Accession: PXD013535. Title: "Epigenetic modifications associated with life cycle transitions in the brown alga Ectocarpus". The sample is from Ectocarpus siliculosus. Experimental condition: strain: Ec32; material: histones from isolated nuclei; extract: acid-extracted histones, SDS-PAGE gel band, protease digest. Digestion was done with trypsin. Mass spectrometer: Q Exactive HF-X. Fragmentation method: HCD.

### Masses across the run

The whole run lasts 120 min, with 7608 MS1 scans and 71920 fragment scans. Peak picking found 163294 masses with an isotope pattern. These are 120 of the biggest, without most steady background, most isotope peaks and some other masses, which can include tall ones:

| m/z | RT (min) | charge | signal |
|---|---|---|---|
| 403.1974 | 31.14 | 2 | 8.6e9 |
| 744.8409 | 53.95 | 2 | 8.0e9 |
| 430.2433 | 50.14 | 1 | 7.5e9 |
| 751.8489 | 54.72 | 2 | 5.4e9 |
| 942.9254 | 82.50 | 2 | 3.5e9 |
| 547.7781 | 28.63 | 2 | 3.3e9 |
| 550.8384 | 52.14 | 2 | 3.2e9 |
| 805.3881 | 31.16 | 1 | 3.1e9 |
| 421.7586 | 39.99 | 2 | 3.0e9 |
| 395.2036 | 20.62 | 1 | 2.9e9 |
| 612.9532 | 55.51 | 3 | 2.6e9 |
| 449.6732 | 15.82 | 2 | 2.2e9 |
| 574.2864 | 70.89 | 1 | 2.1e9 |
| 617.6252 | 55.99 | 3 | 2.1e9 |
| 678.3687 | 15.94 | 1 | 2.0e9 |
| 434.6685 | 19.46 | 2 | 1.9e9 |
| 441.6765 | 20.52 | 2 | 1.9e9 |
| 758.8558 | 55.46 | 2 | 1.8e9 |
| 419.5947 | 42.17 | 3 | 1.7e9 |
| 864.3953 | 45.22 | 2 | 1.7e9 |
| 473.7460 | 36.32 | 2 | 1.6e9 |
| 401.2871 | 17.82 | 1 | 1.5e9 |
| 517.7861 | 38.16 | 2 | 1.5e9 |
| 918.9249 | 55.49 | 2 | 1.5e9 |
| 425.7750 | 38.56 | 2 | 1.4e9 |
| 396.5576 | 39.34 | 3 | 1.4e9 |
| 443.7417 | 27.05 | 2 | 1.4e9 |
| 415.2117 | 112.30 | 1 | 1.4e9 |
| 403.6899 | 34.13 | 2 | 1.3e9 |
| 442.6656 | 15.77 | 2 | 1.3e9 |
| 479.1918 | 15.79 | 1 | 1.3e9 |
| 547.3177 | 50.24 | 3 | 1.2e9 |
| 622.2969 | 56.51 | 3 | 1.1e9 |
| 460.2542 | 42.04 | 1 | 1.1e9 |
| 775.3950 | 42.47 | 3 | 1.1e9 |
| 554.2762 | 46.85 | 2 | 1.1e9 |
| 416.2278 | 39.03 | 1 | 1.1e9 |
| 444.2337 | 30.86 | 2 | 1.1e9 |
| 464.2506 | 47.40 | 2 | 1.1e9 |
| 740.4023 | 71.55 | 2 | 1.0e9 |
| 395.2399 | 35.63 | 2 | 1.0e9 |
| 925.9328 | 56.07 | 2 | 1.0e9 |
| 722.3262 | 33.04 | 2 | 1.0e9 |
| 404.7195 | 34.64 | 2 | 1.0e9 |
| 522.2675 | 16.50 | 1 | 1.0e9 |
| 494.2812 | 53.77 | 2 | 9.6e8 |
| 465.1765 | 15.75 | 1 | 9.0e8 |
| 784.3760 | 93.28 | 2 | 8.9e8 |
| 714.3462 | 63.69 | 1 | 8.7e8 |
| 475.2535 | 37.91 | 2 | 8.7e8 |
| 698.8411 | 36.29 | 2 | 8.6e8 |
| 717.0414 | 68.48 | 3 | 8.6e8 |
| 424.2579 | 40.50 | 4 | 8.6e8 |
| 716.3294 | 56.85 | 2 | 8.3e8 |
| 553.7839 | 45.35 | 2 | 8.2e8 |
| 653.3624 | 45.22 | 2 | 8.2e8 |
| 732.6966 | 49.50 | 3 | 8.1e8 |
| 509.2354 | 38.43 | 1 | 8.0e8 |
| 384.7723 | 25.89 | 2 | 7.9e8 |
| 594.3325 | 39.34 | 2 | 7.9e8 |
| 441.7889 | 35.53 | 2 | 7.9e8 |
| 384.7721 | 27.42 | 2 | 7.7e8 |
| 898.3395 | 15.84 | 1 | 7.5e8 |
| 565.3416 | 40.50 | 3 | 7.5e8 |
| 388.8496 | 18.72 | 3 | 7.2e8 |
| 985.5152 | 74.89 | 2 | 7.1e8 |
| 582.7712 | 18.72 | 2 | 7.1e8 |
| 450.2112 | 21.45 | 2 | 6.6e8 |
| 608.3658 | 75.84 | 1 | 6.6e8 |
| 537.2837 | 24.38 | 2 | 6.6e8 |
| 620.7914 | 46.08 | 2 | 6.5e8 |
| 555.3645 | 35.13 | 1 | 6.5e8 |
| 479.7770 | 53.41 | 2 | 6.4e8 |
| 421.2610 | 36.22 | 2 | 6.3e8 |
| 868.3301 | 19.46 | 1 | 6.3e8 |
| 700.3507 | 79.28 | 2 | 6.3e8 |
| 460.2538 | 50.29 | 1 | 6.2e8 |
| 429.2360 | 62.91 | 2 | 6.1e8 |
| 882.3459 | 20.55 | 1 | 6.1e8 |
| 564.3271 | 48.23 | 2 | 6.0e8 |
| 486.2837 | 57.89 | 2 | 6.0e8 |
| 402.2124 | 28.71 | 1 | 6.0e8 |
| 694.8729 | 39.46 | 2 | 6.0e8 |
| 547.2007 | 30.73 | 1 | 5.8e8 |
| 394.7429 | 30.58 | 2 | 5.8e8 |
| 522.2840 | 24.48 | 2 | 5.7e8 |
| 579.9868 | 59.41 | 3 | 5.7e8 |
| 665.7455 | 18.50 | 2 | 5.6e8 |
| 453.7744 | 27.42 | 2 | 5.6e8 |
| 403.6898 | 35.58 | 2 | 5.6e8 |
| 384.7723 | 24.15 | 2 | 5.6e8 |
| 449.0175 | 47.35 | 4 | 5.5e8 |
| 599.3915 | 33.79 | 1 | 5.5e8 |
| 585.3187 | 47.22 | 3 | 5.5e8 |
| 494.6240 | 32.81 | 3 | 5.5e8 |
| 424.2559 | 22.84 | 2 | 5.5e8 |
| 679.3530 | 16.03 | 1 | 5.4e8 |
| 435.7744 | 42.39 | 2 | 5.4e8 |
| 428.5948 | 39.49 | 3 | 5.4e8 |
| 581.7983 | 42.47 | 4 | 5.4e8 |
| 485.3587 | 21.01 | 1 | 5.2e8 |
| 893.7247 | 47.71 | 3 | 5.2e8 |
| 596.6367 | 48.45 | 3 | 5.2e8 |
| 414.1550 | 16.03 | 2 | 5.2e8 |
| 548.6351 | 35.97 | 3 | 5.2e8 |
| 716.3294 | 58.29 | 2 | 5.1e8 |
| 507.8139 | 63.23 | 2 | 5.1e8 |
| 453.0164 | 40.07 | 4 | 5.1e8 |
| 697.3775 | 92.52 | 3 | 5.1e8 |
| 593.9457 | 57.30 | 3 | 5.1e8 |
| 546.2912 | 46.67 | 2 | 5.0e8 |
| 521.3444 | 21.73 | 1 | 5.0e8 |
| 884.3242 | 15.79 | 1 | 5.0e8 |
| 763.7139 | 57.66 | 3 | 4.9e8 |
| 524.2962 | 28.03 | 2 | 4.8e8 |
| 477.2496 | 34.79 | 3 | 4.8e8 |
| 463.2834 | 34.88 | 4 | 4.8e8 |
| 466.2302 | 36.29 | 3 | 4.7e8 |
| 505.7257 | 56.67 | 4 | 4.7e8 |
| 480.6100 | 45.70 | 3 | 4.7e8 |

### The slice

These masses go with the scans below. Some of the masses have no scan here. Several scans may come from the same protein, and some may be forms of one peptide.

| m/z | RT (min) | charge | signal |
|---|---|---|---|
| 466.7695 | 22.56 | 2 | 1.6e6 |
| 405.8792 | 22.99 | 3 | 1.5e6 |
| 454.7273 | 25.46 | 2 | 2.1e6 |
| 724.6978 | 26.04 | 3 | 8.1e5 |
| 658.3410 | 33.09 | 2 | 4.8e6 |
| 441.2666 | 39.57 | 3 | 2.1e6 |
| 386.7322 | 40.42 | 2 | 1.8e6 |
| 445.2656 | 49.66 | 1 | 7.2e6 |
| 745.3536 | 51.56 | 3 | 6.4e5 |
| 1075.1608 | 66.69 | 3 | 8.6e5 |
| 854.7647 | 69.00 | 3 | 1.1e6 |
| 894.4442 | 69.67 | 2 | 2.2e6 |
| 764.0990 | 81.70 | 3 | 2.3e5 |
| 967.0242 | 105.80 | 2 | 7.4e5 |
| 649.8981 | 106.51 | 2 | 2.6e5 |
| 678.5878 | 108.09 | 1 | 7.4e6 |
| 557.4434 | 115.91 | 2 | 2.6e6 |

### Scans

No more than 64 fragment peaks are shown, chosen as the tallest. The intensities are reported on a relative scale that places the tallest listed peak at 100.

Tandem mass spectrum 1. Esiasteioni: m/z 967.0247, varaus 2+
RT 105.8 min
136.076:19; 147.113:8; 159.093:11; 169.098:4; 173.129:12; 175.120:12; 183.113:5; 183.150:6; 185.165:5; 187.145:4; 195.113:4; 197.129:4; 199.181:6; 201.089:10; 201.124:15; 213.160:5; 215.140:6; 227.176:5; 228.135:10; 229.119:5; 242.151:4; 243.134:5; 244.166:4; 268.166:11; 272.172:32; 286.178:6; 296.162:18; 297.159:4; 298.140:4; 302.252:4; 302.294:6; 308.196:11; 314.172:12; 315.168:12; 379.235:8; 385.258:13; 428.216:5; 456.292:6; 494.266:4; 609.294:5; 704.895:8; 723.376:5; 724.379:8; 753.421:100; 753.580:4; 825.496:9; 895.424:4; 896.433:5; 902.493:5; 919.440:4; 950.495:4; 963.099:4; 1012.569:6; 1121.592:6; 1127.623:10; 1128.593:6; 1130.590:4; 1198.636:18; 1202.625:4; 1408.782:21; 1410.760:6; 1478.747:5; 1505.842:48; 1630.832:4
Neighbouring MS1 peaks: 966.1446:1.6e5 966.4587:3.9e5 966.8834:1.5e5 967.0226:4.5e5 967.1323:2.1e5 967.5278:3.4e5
Call: (ac)-ASLNPPIADDLSQLALPR
Reliability: 99%
Ion assignments:
136.076:19 unknown; 147.113:8 unknown; 159.093:11 unknown; 169.098:4 unknown; 173.129:12 int. SL-CO; 175.120:12 y1; 183.113:5 int. SL-H2O; 183.150:6 unknown; 185.165:5 unknown; 187.145:4 unknown; 195.113:4 int. PP; 197.129:4 unknown; 199.181:6 unknown; 201.089:10 b2; 201.124:15 int. SL; 213.160:5 unknown; 215.140:6 unknown; 227.176:5 unknown; 228.135:10 int. LN; 229.119:5 int. DL; 242.151:4 int. QL; 243.134:5 unknown; 244.166:4 unknown; 268.166:11 unknown; 272.172:32 y2; 286.178:6 a3; 296.162:18 b3-H2O; 297.159:4 int. SLN-H2O; 298.140:4 unknown; 302.252:4 unknown; 302.294:6 unknown; 308.196:11 int. PPI; 314.172:12 b3; 315.168:12 int. SLN; 379.235:8 int. PPIA; 385.258:13 y3; 428.216:5 b4; 456.292:6 y4; 494.266:4 int. PPIAD; 609.294:5 int. PPIADD; 704.895:8 y13++; 723.376:5 unknown; 724.379:8 unknown; 753.421:100 y14++; 753.580:4 unknown; 825.496:9 unknown; 895.424:4 unknown; 896.433:5 unknown; 902.493:5 unknown; 919.440:4 unknown; 950.495:4 unknown; 963.099:4 unknown; 1012.569:6 y9; 1121.592:6 unknown; 1127.623:10 y10; 1128.593:6 unknown; 1130.590:4 unknown; 1198.636:18 y11; 1202.625:4 unknown; 1408.782:21 y13; 1410.760:6 unknown; 1478.747:5 unknown; 1505.842:48 y14; 1630.832:4 unknown

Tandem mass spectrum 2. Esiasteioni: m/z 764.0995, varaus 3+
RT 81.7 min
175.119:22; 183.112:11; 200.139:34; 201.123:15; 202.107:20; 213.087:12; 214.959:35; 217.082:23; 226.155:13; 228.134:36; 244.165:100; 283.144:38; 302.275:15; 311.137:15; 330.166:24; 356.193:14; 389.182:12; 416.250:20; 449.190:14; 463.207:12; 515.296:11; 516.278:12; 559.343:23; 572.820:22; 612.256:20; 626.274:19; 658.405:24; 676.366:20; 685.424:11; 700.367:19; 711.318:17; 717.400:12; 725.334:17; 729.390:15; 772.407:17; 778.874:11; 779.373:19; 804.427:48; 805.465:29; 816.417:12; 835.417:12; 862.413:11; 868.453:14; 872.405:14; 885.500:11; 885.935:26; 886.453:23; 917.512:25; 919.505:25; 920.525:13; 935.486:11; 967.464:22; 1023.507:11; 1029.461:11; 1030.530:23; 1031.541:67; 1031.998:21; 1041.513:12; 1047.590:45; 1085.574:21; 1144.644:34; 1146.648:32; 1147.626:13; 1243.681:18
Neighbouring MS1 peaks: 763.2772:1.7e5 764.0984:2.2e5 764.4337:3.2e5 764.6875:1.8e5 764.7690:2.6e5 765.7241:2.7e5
Call: unknown

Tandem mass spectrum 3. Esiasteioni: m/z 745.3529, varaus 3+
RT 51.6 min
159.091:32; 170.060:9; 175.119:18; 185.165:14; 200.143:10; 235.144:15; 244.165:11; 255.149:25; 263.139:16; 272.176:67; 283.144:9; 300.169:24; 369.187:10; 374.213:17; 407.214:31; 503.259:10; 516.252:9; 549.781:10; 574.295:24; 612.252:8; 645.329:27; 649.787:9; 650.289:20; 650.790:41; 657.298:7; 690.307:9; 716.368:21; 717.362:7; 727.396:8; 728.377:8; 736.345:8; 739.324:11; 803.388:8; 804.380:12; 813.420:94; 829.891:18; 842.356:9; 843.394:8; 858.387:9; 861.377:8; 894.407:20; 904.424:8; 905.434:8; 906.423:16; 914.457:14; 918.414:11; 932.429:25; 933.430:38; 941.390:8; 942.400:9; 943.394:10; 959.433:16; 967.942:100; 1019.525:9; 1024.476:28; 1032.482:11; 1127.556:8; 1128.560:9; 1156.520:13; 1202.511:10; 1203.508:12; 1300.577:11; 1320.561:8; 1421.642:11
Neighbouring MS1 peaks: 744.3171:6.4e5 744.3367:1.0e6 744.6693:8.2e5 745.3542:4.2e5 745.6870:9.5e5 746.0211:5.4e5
Call: WLFENRQEGC(cam)TPAAAEGAAR
Reliability: 99%
Ion assignments:
159.091:32 Imm-W; 170.060:9 unknown; 175.119:18 y1; 185.165:14 unknown; 200.143:10 unknown; 235.144:15 unknown; 244.165:11 unknown; 255.149:25 unknown; 263.139:16 unknown; 272.176:67 a2; 283.144:9 unknown; 300.169:24 b2; 369.187:10 unknown; 374.213:17 y4; 407.214:31 y9++; 503.259:10 y5; 516.252:9 unknown; 549.781:10 unknown; 574.295:24 y6; 612.252:8 unknown; 645.329:27 y7; 649.787:9 unknown; 650.289:20 unknown; 650.790:41 unknown; 657.298:7 unknown; 690.307:9 unknown; 716.368:21 y8; 717.362:7 unknown; 727.396:8 unknown; 728.377:8 unknown; 736.345:8 unknown; 739.324:11 unknown; 803.388:8 unknown; 804.380:12 unknown; 813.420:94 y9; 829.891:18 y16++; 842.356:9 unknown; 843.394:8 unknown; 858.387:9 unknown; 861.377:8 unknown; 894.407:20 y17++; 904.424:8 unknown; 905.434:8 unknown; 906.423:16 unknown; 914.457:14 y10; 918.414:11 unknown; 932.429:25 unknown; 933.430:38 unknown; 941.390:8 unknown; 942.400:9 unknown; 943.394:10 unknown; 959.433:16 b17++; 967.942:100 y18++; 1019.525:9 unknown; 1024.476:28 y19++; 1032.482:11 unknown; 1127.556:8 unknown; 1128.560:9 unknown; 1156.520:13 unknown; 1202.511:10 unknown; 1203.508:12 unknown; 1300.577:11 unknown; 1320.561:8 b10; 1421.642:11 b11

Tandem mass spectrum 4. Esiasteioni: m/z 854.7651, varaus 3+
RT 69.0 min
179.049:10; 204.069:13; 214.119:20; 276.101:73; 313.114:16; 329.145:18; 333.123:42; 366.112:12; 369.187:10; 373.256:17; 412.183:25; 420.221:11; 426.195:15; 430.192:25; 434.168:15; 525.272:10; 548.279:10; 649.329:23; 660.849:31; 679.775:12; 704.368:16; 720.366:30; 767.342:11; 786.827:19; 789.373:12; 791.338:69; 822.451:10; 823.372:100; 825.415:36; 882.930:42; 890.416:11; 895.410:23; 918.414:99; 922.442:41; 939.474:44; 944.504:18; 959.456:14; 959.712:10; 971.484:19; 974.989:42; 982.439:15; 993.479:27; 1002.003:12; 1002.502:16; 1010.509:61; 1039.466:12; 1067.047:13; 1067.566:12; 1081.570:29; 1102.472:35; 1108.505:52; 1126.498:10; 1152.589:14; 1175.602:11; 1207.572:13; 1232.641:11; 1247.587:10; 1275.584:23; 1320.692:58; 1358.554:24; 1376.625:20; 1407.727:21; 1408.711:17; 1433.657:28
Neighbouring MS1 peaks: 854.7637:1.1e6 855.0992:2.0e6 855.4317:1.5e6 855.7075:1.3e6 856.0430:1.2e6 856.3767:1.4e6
Call: VNDTIAAIDGNASPAAHEDLVDVVR
Reliability: 99%
Ion assignments:
179.049:10 unknown; 204.069:13 unknown; 214.119:20 b2; 276.101:73 unknown; 313.114:16 unknown; 329.145:18 b3; 333.123:42 unknown; 366.112:12 unknown; 369.187:10 unknown; 373.256:17 y3; 412.183:25 b4-H2O; 420.221:11 unknown; 426.195:15 unknown; 430.192:25 b4; 434.168:15 unknown; 525.272:10 b5-H2O; 548.279:10 unknown; 649.329:23 unknown; 660.849:31 y12++; 679.775:12 unknown; 704.368:16 y13++; 720.366:30 unknown; 767.342:11 unknown; 786.827:19 unknown; 789.373:12 unknown; 791.338:69 unknown; 822.451:10 unknown; 823.372:100 unknown; 825.415:36 y16++; 882.930:42 y17++; 890.416:11 unknown; 895.410:23 unknown; 918.414:99 unknown; 922.442:41 unknown; 939.474:44 y18++; 944.504:18 y8; 959.456:14 unknown; 959.712:10 unknown; 971.484:19 unknown; 974.989:42 y19++; 982.439:15 unknown; 993.479:27 unknown; 1002.003:12 y20-NH3++; 1002.502:16 y20-NH3++ 13C; 1010.509:61 y20++; 1039.466:12 unknown; 1067.047:13 y21++; 1067.566:12 unknown; 1081.570:29 y9; 1102.472:35 unknown; 1108.505:52 unknown; 1126.498:10 unknown; 1152.589:14 unknown; 1175.602:11 unknown; 1207.572:13 unknown; 1232.641:11 unknown; 1247.587:10 unknown; 1275.584:23 unknown; 1320.692:58 y12; 1358.554:24 unknown; 1376.625:20 unknown; 1407.727:21 y13; 1408.711:17 unknown; 1433.657:28 unknown

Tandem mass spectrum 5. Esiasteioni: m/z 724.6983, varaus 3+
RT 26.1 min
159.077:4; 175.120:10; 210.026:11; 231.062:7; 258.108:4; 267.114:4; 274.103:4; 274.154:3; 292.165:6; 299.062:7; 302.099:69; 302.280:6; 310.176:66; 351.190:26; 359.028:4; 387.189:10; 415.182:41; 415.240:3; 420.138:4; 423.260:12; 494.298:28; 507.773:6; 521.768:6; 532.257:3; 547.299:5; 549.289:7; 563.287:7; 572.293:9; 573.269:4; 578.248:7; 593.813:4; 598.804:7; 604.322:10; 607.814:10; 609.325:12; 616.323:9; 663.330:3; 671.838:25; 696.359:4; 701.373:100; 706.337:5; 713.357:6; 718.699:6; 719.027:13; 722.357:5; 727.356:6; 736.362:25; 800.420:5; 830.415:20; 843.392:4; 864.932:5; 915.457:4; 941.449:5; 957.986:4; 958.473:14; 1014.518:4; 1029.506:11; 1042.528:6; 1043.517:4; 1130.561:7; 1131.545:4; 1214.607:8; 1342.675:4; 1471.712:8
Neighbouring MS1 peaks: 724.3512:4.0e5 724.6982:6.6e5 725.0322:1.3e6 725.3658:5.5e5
Call: SGGGGKEAK(me)GAGATAQEPGPFQR
Reliability: 98%
Ion assignments:
159.077:4 unknown; 175.120:10 y1; 210.026:11 unknown; 231.062:7 unknown; 258.108:4 int. QE; 267.114:4 unknown; 274.103:4 unknown; 274.154:3 y4++; 292.165:6 unknown; 299.062:7 unknown; 302.099:69 unknown; 302.280:6 unknown; 310.176:66 unknown; 351.190:26 y6++; 359.028:4 unknown; 387.189:10 unknown; 415.182:41 unknown; 415.240:3 unknown; 420.138:4 unknown; 423.260:12 unknown; 494.298:28 unknown; 507.773:6 unknown; 521.768:6 b13++; 532.257:3 unknown; 547.299:5 y4; 549.289:7 unknown; 563.287:7 b14-H2O++; 572.293:9 b14++; 573.269:4 b7; 578.248:7 unknown; 593.813:4 unknown; 598.804:7 b15-H2O++; 604.322:10 y5; 607.814:10 b15++; 609.325:12 unknown; 616.323:9 unknown; 663.330:3 b16-NH3++; 671.838:25 b16++; 696.359:4 unknown; 701.373:100 y6; 706.337:5 unknown; 713.357:6 unknown; 718.699:6 precursor-H2O+++; 719.027:13 precursor-NH3+++; 722.357:5 unknown; 727.356:6 b17-H2O++; 736.362:25 b17++; 800.420:5 y16++; 830.415:20 y7; 843.392:4 unknown; 864.932:5 y17++; 915.457:4 unknown; 941.449:5 y8-NH3; 957.986:4 unknown; 958.473:14 y8; 1014.518:4 y21++; 1029.506:11 y9; 1042.528:6 b13; 1043.517:4 unknown; 1130.561:7 y10; 1131.545:4 unknown; 1214.607:8 b15; 1342.675:4 b16; 1471.712:8 b17

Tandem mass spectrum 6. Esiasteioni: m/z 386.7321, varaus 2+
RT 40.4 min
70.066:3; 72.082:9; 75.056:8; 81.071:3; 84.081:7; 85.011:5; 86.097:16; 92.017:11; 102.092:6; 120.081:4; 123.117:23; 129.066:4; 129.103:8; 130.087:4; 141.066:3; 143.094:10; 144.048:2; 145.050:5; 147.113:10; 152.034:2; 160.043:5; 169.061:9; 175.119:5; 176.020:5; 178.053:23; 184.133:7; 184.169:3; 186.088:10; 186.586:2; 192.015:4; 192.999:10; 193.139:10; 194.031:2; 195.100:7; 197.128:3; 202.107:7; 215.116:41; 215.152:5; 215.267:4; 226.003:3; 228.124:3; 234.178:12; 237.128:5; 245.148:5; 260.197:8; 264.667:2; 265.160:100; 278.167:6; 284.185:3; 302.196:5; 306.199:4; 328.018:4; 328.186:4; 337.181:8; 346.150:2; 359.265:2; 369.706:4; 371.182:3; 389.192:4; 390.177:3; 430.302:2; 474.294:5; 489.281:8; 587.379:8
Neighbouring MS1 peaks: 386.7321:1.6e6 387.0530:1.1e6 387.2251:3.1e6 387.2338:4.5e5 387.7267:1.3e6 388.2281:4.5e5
Call: GQLDVLK
Reliability: 98%
Ion assignments:
70.066:3 unknown; 72.082:9 Imm-V; 75.056:8 unknown; 81.071:3 unknown; 84.081:7 Imm-K-NH3; 85.011:5 unknown; 86.097:16 Imm-L/I; 92.017:11 unknown; 102.092:6 unknown; 120.081:4 unknown; 123.117:23 unknown; 129.066:4 unknown; 129.103:8 y1-H2O; 130.087:4 y1-NH3; 141.066:3 unknown; 143.094:10 unknown; 144.048:2 unknown; 145.050:5 unknown; 147.113:10 y1; 152.034:2 unknown; 160.043:5 unknown; 169.061:9 b2-NH3; 175.119:5 unknown; 176.020:5 unknown; 178.053:23 unknown; 184.133:7 unknown; 184.169:3 unknown; 186.088:10 b2; 186.586:2 unknown; 192.015:4 unknown; 192.999:10 unknown; 193.139:10 unknown; 194.031:2 unknown; 195.100:7 unknown; 197.128:3 unknown; 202.107:7 unknown; 215.116:41 unknown; 215.152:5 unknown; 215.267:4 unknown; 226.003:3 unknown; 228.124:3 unknown; 234.178:12 unknown; 237.128:5 unknown; 245.148:5 unknown; 260.197:8 y2; 264.667:2 unknown; 265.160:100 unknown; 278.167:6 unknown; 284.185:3 unknown; 302.196:5 unknown; 306.199:4 unknown; 328.018:4 unknown; 328.186:4 unknown; 337.181:8 unknown; 346.150:2 unknown; 359.265:2 y3; 369.706:4 unknown; 371.182:3 unknown; 389.192:4 unknown; 390.177:3 unknown; 430.302:2 unknown; 474.294:5 y4; 489.281:8 unknown; 587.379:8 y5

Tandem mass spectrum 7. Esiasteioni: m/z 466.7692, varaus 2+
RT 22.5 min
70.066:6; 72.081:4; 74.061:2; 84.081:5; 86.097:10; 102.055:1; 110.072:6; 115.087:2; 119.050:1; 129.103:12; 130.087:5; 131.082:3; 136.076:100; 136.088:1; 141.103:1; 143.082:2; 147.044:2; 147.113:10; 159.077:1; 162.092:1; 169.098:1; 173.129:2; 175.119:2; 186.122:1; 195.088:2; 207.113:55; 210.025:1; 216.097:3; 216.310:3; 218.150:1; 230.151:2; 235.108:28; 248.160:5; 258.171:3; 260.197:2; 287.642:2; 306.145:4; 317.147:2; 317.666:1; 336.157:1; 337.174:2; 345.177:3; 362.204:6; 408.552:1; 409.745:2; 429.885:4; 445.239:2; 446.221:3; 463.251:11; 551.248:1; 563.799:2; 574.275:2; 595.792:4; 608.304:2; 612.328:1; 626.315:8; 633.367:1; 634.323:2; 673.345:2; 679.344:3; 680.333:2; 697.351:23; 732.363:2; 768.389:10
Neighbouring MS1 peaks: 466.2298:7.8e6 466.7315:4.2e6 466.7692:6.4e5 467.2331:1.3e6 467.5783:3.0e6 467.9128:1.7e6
Call: HGHLEVLK
Reliability: 90%
Ion assignments:
70.066:6 unknown; 72.081:4 Imm-V; 74.061:2 unknown; 84.081:5 Imm-K-NH3; 86.097:10 Imm-L/I; 102.055:1 Imm-E; 110.072:6 Imm-H; 115.087:2 unknown; 119.050:1 unknown; 129.103:12 y1-H2O; 130.087:5 y1-NH3; 131.082:3 unknown; 136.076:100 unknown; 136.088:1 unknown; 141.103:1 unknown; 143.082:2 unknown; 147.044:2 unknown; 147.113:10 y1; 159.077:1 unknown; 162.092:1 unknown; 169.098:1 unknown; 173.129:2 unknown; 175.119:2 unknown; 186.122:1 unknown; 195.088:2 b2; 207.113:55 unknown; 210.025:1 unknown; 216.097:3 unknown; 216.310:3 unknown; 218.150:1 unknown; 230.151:2 unknown; 235.108:28 unknown; 248.160:5 unknown; 258.171:3 unknown; 260.197:2 y2; 287.642:2 b5++; 306.145:4 unknown; 317.147:2 unknown; 317.666:1 unknown; 336.157:1 unknown; 337.174:2 b6++; 345.177:3 unknown; 362.204:6 unknown; 408.552:1 unknown; 409.745:2 unknown; 429.885:4 unknown; 445.239:2 b4; 446.221:3 unknown; 463.251:11 unknown; 551.248:1 unknown; 563.799:2 unknown; 574.275:2 b5; 595.792:4 unknown; 608.304:2 unknown; 612.328:1 unknown; 626.315:8 unknown; 633.367:1 unknown; 634.323:2 unknown; 673.345:2 b6; 679.344:3 unknown; 680.333:2 unknown; 697.351:23 unknown; 732.363:2 unknown; 768.389:10 unknown
Likely co-fragmented peptide: YAAYTNTK [z=2] - 235.108 = b2, 248.160 = y2, 306.145 = b3, 362.204 = y3, 463.251 = y4, 626.315 = y5, 697.351 = y6, 768.389 = y7

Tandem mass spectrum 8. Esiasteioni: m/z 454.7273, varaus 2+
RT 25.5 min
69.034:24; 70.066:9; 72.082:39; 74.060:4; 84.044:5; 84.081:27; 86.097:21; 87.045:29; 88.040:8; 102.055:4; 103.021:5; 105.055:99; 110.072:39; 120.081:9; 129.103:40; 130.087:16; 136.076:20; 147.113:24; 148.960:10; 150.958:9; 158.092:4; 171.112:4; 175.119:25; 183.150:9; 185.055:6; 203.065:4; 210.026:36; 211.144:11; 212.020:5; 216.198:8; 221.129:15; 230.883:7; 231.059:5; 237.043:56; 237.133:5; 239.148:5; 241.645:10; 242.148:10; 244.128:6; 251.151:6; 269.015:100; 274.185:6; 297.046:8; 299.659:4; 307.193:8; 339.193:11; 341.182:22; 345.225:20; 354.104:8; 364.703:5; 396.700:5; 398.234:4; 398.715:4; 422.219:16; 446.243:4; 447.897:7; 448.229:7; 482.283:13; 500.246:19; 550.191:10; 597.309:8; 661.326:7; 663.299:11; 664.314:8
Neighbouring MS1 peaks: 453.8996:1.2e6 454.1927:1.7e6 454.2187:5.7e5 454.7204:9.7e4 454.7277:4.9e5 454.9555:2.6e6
Call: (pyro)-QGHDEIVK
Reliability: 85%
Ion assignments:
69.034:24 unknown; 70.066:9 unknown; 72.082:39 Imm-V; 74.060:4 unknown; 84.044:5 a1; 84.081:27 Imm-K-NH3; 86.097:21 Imm-L/I; 87.045:29 unknown; 88.040:8 Imm-D; 102.055:4 Imm-E; 103.021:5 unknown; 105.055:99 unknown; 110.072:39 Imm-H; 120.081:9 unknown; 129.103:40 y1-H2O; 130.087:16 y1-NH3; 136.076:20 unknown; 147.113:24 y1; 148.960:10 unknown; 150.958:9 unknown; 158.092:4 unknown; 171.112:4 unknown; 175.119:25 unknown; 183.150:9 unknown; 185.055:6 unknown; 203.065:4 unknown; 210.026:36 unknown; 211.144:11 unknown; 212.020:5 unknown; 216.198:8 unknown; 221.129:15 unknown; 230.883:7 unknown; 231.059:5 unknown; 237.043:56 unknown; 237.133:5 unknown; 239.148:5 unknown; 241.645:10 unknown; 242.148:10 unknown; 244.128:6 unknown; 251.151:6 unknown; 269.015:100 unknown; 274.185:6 unknown; 297.046:8 unknown; 299.659:4 unknown; 307.193:8 unknown; 339.193:11 unknown; 341.182:22 unknown; 345.225:20 unknown; 354.104:8 unknown; 364.703:5 unknown; 396.700:5 unknown; 398.234:4 unknown; 398.715:4 unknown; 422.219:16 unknown; 446.243:4 unknown; 447.897:7 unknown; 448.229:7 unknown; 482.283:13 unknown; 500.246:19 unknown; 550.191:10 b5; 597.309:8 unknown; 661.326:7 unknown; 663.299:11 unknown; 664.314:8 unknown
Likely co-fragmented peptide: VREDYVDHAVR [z=3] - 175.119 = y1, 274.185 = y2, 345.225 = y3, 482.283 = y4, 500.246 = b4, 597.309 = y5

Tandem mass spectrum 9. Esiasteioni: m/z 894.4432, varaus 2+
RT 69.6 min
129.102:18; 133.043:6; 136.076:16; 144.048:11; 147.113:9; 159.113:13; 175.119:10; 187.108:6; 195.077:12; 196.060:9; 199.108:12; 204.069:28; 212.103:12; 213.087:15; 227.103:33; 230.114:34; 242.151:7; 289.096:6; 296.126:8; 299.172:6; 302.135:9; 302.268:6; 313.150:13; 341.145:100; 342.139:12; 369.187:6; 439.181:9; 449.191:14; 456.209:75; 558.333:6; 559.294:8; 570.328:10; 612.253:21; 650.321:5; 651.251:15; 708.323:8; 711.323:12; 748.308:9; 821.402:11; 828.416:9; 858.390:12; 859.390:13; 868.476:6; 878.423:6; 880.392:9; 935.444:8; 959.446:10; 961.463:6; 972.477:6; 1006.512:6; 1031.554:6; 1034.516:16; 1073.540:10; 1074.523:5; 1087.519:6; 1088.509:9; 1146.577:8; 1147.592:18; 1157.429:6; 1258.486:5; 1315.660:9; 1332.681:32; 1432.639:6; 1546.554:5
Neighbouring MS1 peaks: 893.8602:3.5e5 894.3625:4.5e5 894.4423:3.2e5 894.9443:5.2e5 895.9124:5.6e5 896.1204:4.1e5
Call: SVDYKDLGGVLGQPENP
Reliability: 99%
Ion assignments:
129.102:18 unknown; 133.043:6 unknown; 136.076:16 Imm-Y; 144.048:11 unknown; 147.113:9 unknown; 159.113:13 a2; 175.119:10 unknown; 187.108:6 b2; 195.077:12 unknown; 196.060:9 unknown; 199.108:12 int. PE-CO; 204.069:28 unknown; 212.103:12 y2-H2O; 213.087:15 y2-NH3; 227.103:33 int. PE; 230.114:34 y2; 242.151:7 unknown; 289.096:6 unknown; 296.126:8 unknown; 299.172:6 int. LGQ; 302.135:9 b3; 302.268:6 unknown; 313.150:13 unknown; 341.145:100 y3-H2O; 342.139:12 unknown; 369.187:6 unknown; 439.181:9 y4-NH3; 449.191:14 unknown; 456.209:75 y4; 558.333:6 unknown; 559.294:8 unknown; 570.328:10 unknown; 612.253:21 unknown; 650.321:5 unknown; 651.251:15 unknown; 708.323:8 b6; 711.323:12 unknown; 748.308:9 unknown; 821.402:11 b7; 828.416:9 unknown; 858.390:12 unknown; 859.390:13 unknown; 868.476:6 unknown; 878.423:6 b8; 880.392:9 unknown; 935.444:8 b9; 959.446:10 unknown; 961.463:6 unknown; 972.477:6 unknown; 1006.512:6 unknown; 1031.554:6 unknown; 1034.516:16 b10; 1073.540:10 unknown; 1074.523:5 unknown; 1087.519:6 unknown; 1088.509:9 unknown; 1146.577:8 unknown; 1147.592:18 b11; 1157.429:6 unknown; 1258.486:5 unknown; 1315.660:9 b13-NH3; 1332.681:32 b13; 1432.639:6 unknown; 1546.554:5 unknown

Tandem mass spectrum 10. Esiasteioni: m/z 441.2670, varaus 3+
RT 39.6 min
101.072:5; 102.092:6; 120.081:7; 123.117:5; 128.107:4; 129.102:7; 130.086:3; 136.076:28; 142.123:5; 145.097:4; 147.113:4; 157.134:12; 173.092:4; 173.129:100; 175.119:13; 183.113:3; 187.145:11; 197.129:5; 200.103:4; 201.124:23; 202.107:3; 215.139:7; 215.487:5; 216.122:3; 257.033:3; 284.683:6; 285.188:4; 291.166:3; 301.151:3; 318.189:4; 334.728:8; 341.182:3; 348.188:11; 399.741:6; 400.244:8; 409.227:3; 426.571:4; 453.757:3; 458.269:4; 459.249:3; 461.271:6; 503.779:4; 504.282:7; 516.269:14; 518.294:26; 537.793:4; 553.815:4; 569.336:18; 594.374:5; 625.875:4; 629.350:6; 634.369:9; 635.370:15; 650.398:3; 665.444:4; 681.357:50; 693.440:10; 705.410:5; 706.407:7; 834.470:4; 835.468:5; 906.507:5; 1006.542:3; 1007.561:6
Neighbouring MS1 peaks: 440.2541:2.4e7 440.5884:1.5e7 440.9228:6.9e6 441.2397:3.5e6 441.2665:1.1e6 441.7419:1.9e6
Call: AIGRPVVIGFHR
Reliability: 99%
Ion assignments:
101.072:5 unknown; 102.092:6 unknown; 120.081:7 Imm-F; 123.117:5 unknown; 128.107:4 unknown; 129.102:7 unknown; 130.086:3 unknown; 136.076:28 unknown; 142.123:5 unknown; 145.097:4 unknown; 147.113:4 unknown; 157.134:12 a2; 173.092:4 unknown; 173.129:100 unknown; 175.119:13 y1; 183.113:3 unknown; 187.145:11 unknown; 197.129:5 unknown; 200.103:4 unknown; 201.124:23 unknown; 202.107:3 unknown; 215.139:7 unknown; 215.487:5 unknown; 216.122:3 unknown; 257.033:3 unknown; 284.683:6 unknown; 285.188:4 unknown; 291.166:3 unknown; 301.151:3 unknown; 318.189:4 unknown; 334.728:8 unknown; 341.182:3 unknown; 348.188:11 unknown; 399.741:6 unknown; 400.244:8 unknown; 409.227:3 unknown; 426.571:4 unknown; 453.757:3 unknown; 458.269:4 unknown; 459.249:3 y3; 461.271:6 unknown; 503.779:4 unknown; 504.282:7 unknown; 516.269:14 y4; 518.294:26 unknown; 537.793:4 unknown; 553.815:4 unknown; 569.336:18 y10++; 594.374:5 b6; 625.875:4 y11++; 629.350:6 y5; 634.369:9 unknown; 635.370:15 unknown; 650.398:3 unknown; 665.444:4 a7; 681.357:50 unknown; 693.440:10 b7; 705.410:5 unknown; 706.407:7 unknown; 834.470:4 unknown; 835.468:5 unknown; 906.507:5 unknown; 1006.542:3 unknown; 1007.561:6 unknown

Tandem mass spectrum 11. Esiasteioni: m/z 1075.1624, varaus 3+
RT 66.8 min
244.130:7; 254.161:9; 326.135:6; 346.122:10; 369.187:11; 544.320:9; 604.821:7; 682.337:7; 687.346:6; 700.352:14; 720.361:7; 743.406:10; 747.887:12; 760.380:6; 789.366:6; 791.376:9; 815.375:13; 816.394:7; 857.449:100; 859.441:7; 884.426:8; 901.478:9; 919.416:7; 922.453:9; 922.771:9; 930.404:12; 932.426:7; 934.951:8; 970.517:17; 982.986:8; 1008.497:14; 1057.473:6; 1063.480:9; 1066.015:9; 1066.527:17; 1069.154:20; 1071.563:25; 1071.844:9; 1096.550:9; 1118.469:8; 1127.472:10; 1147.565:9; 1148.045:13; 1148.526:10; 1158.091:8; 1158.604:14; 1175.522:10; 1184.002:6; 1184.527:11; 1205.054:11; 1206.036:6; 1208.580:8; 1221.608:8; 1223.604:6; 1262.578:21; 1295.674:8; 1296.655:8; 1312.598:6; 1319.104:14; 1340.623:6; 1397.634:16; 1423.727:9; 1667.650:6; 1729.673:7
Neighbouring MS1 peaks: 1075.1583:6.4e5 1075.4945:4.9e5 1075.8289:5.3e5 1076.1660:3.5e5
Call: unassigned

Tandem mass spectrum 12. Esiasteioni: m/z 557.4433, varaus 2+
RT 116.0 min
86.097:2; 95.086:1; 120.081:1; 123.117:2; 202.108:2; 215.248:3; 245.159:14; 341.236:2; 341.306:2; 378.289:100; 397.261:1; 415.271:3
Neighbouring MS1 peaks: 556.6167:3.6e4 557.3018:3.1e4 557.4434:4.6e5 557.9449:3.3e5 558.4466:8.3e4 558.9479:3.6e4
Call: no confident match

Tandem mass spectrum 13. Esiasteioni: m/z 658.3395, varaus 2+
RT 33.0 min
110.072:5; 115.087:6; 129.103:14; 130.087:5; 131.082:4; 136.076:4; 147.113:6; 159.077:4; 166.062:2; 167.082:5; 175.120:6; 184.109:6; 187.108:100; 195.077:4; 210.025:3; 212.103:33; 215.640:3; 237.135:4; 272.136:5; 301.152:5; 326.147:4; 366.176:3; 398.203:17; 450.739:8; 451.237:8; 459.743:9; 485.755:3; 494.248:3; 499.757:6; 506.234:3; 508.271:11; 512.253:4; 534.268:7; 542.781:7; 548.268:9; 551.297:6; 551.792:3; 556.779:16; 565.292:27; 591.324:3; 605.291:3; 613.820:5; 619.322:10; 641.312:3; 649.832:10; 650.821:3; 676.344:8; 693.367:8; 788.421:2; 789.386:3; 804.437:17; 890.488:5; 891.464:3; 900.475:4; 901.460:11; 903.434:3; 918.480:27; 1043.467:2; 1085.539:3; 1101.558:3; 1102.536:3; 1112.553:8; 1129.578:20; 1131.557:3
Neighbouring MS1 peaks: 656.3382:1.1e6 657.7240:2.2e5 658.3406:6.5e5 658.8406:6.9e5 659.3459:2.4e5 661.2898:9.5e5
Call: none found

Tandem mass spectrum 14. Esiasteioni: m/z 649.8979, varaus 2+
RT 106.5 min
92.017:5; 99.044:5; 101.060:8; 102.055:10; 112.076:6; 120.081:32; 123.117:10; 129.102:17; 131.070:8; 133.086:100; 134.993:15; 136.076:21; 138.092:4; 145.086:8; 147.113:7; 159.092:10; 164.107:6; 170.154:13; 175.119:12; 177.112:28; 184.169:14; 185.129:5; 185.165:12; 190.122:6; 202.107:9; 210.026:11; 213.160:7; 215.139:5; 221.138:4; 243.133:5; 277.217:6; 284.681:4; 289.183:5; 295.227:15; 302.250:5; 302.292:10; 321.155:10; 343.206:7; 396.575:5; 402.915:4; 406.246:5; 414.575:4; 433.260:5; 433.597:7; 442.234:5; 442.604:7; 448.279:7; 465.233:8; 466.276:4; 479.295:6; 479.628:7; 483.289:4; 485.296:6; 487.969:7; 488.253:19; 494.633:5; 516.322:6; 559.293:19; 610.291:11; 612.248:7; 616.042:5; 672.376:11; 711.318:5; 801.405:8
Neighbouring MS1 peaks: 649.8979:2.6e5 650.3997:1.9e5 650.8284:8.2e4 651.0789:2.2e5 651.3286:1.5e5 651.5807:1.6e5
Call: not identified

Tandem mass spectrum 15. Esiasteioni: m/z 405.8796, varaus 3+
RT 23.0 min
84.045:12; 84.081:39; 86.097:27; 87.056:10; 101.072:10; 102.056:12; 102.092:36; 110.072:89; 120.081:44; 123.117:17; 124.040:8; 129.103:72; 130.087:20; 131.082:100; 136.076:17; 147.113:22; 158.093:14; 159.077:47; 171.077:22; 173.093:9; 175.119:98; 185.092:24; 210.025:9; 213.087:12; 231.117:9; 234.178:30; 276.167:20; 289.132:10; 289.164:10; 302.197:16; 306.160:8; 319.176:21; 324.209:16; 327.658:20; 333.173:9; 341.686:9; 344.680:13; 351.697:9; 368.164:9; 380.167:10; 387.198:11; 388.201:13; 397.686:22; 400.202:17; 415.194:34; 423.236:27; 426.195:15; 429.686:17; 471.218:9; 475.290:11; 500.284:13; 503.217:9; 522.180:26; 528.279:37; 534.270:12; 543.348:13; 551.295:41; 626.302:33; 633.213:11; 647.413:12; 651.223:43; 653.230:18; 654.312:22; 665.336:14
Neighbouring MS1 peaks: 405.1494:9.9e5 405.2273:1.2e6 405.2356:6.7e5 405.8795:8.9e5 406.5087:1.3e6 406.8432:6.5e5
Call: REELHQFTR
Reliability: 99%
Ion assignments:
84.045:12 Imm-E-H2O; 84.081:39 unknown; 86.097:27 Imm-L/I; 87.056:10 unknown; 101.072:10 Imm-Q; 102.056:12 Imm-E; 102.092:36 unknown; 110.072:89 Imm-H; 120.081:44 Imm-F; 123.117:17 unknown; 124.040:8 unknown; 129.103:72 unknown; 130.087:20 unknown; 131.082:100 unknown; 136.076:17 unknown; 147.113:22 unknown; 158.093:14 y1-NH3; 159.077:47 unknown; 171.077:22 unknown; 173.093:9 unknown; 175.119:98 y1; 185.092:24 unknown; 210.025:9 unknown; 213.087:12 unknown; 231.117:9 unknown; 234.178:30 unknown; 276.167:20 y2; 289.132:10 unknown; 289.164:10 unknown; 302.197:16 unknown; 306.160:8 unknown; 319.176:21 unknown; 324.209:16 unknown; 327.658:20 unknown; 333.173:9 b5++; 341.686:9 unknown; 344.680:13 y5++; 351.697:9 unknown; 368.164:9 unknown; 380.167:10 unknown; 387.198:11 a3; 388.201:13 unknown; 397.686:22 unknown; 400.202:17 precursor-NH3+++; 415.194:34 b3; 423.236:27 y3; 426.195:15 unknown; 429.686:17 unknown; 471.218:9 unknown; 475.290:11 unknown; 500.284:13 a4; 503.217:9 unknown; 522.180:26 unknown; 528.279:37 b4; 534.270:12 y4-NH3; 543.348:13 unknown; 551.295:41 y4; 626.302:33 unknown; 633.213:11 unknown; 647.413:12 unknown; 651.223:43 unknown; 653.230:18 unknown; 654.312:22 unknown; 665.336:14 b5

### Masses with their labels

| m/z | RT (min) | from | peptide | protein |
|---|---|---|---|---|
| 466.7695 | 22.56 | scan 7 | HGHLEVLK | Uncharacterized protein (D7FSA7) |
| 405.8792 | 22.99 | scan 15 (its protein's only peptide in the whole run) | REELHQFTR | Hypothetcal protein (D8LFZ3) (rests on one peptide) |
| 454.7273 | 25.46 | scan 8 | (pyro)-QGHDEIVK | Uncharacterized protein (D7FSA7) |
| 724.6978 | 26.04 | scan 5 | SGGGGKEAK(me)GAGATAQEPGPFQR | PDZ domain-containing protein (D7FNU4) |
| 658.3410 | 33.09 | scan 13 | unassigned | - |
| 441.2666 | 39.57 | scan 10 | AIGRPVVIGFHR | PDZ domain-containing protein (D7FNU4) |
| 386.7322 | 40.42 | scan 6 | GQLDVLK | Uncharacterized protein (D7FSA7) |
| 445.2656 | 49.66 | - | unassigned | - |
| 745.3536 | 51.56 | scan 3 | WLFENRQEGC(cam)TPAAAEGAAR | Uncharacterized protein (D7FSA7) |
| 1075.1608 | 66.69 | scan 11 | unassigned | - |
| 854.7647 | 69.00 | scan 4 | VNDTIAAIDGNASPAAHEDLVDVVR | PDZ domain-containing protein (D7FNU4) |
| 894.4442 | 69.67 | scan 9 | SVDYKDLGGVLGQPENP | Uncharacterized protein (D7FSA7) |
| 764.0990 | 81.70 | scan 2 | unassigned | - |
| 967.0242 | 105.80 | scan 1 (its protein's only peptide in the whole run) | (ac)-ASLNPPIADDLSQLALPR | Uncharacterized protein (D7FLT1) (rests on one peptide) |
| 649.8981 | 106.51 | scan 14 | unassigned | - |
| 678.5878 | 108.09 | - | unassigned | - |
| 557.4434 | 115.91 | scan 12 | unassigned | - |

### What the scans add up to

- Scans 3, 6, 7, 8 and 9: 5 peptides of Uncharacterized protein (Esi_0230_0018, D7FSA7). These scans cover residues 12-18, 92-99, 128-155 and 165-181 of its 181 residues.
- Scans 4, 5 and 10: 3 peptides of PDZ domain-containing protein (Esi_0180_0031, D7FNU4). These scans cover residues 35-94 of its 383 residues.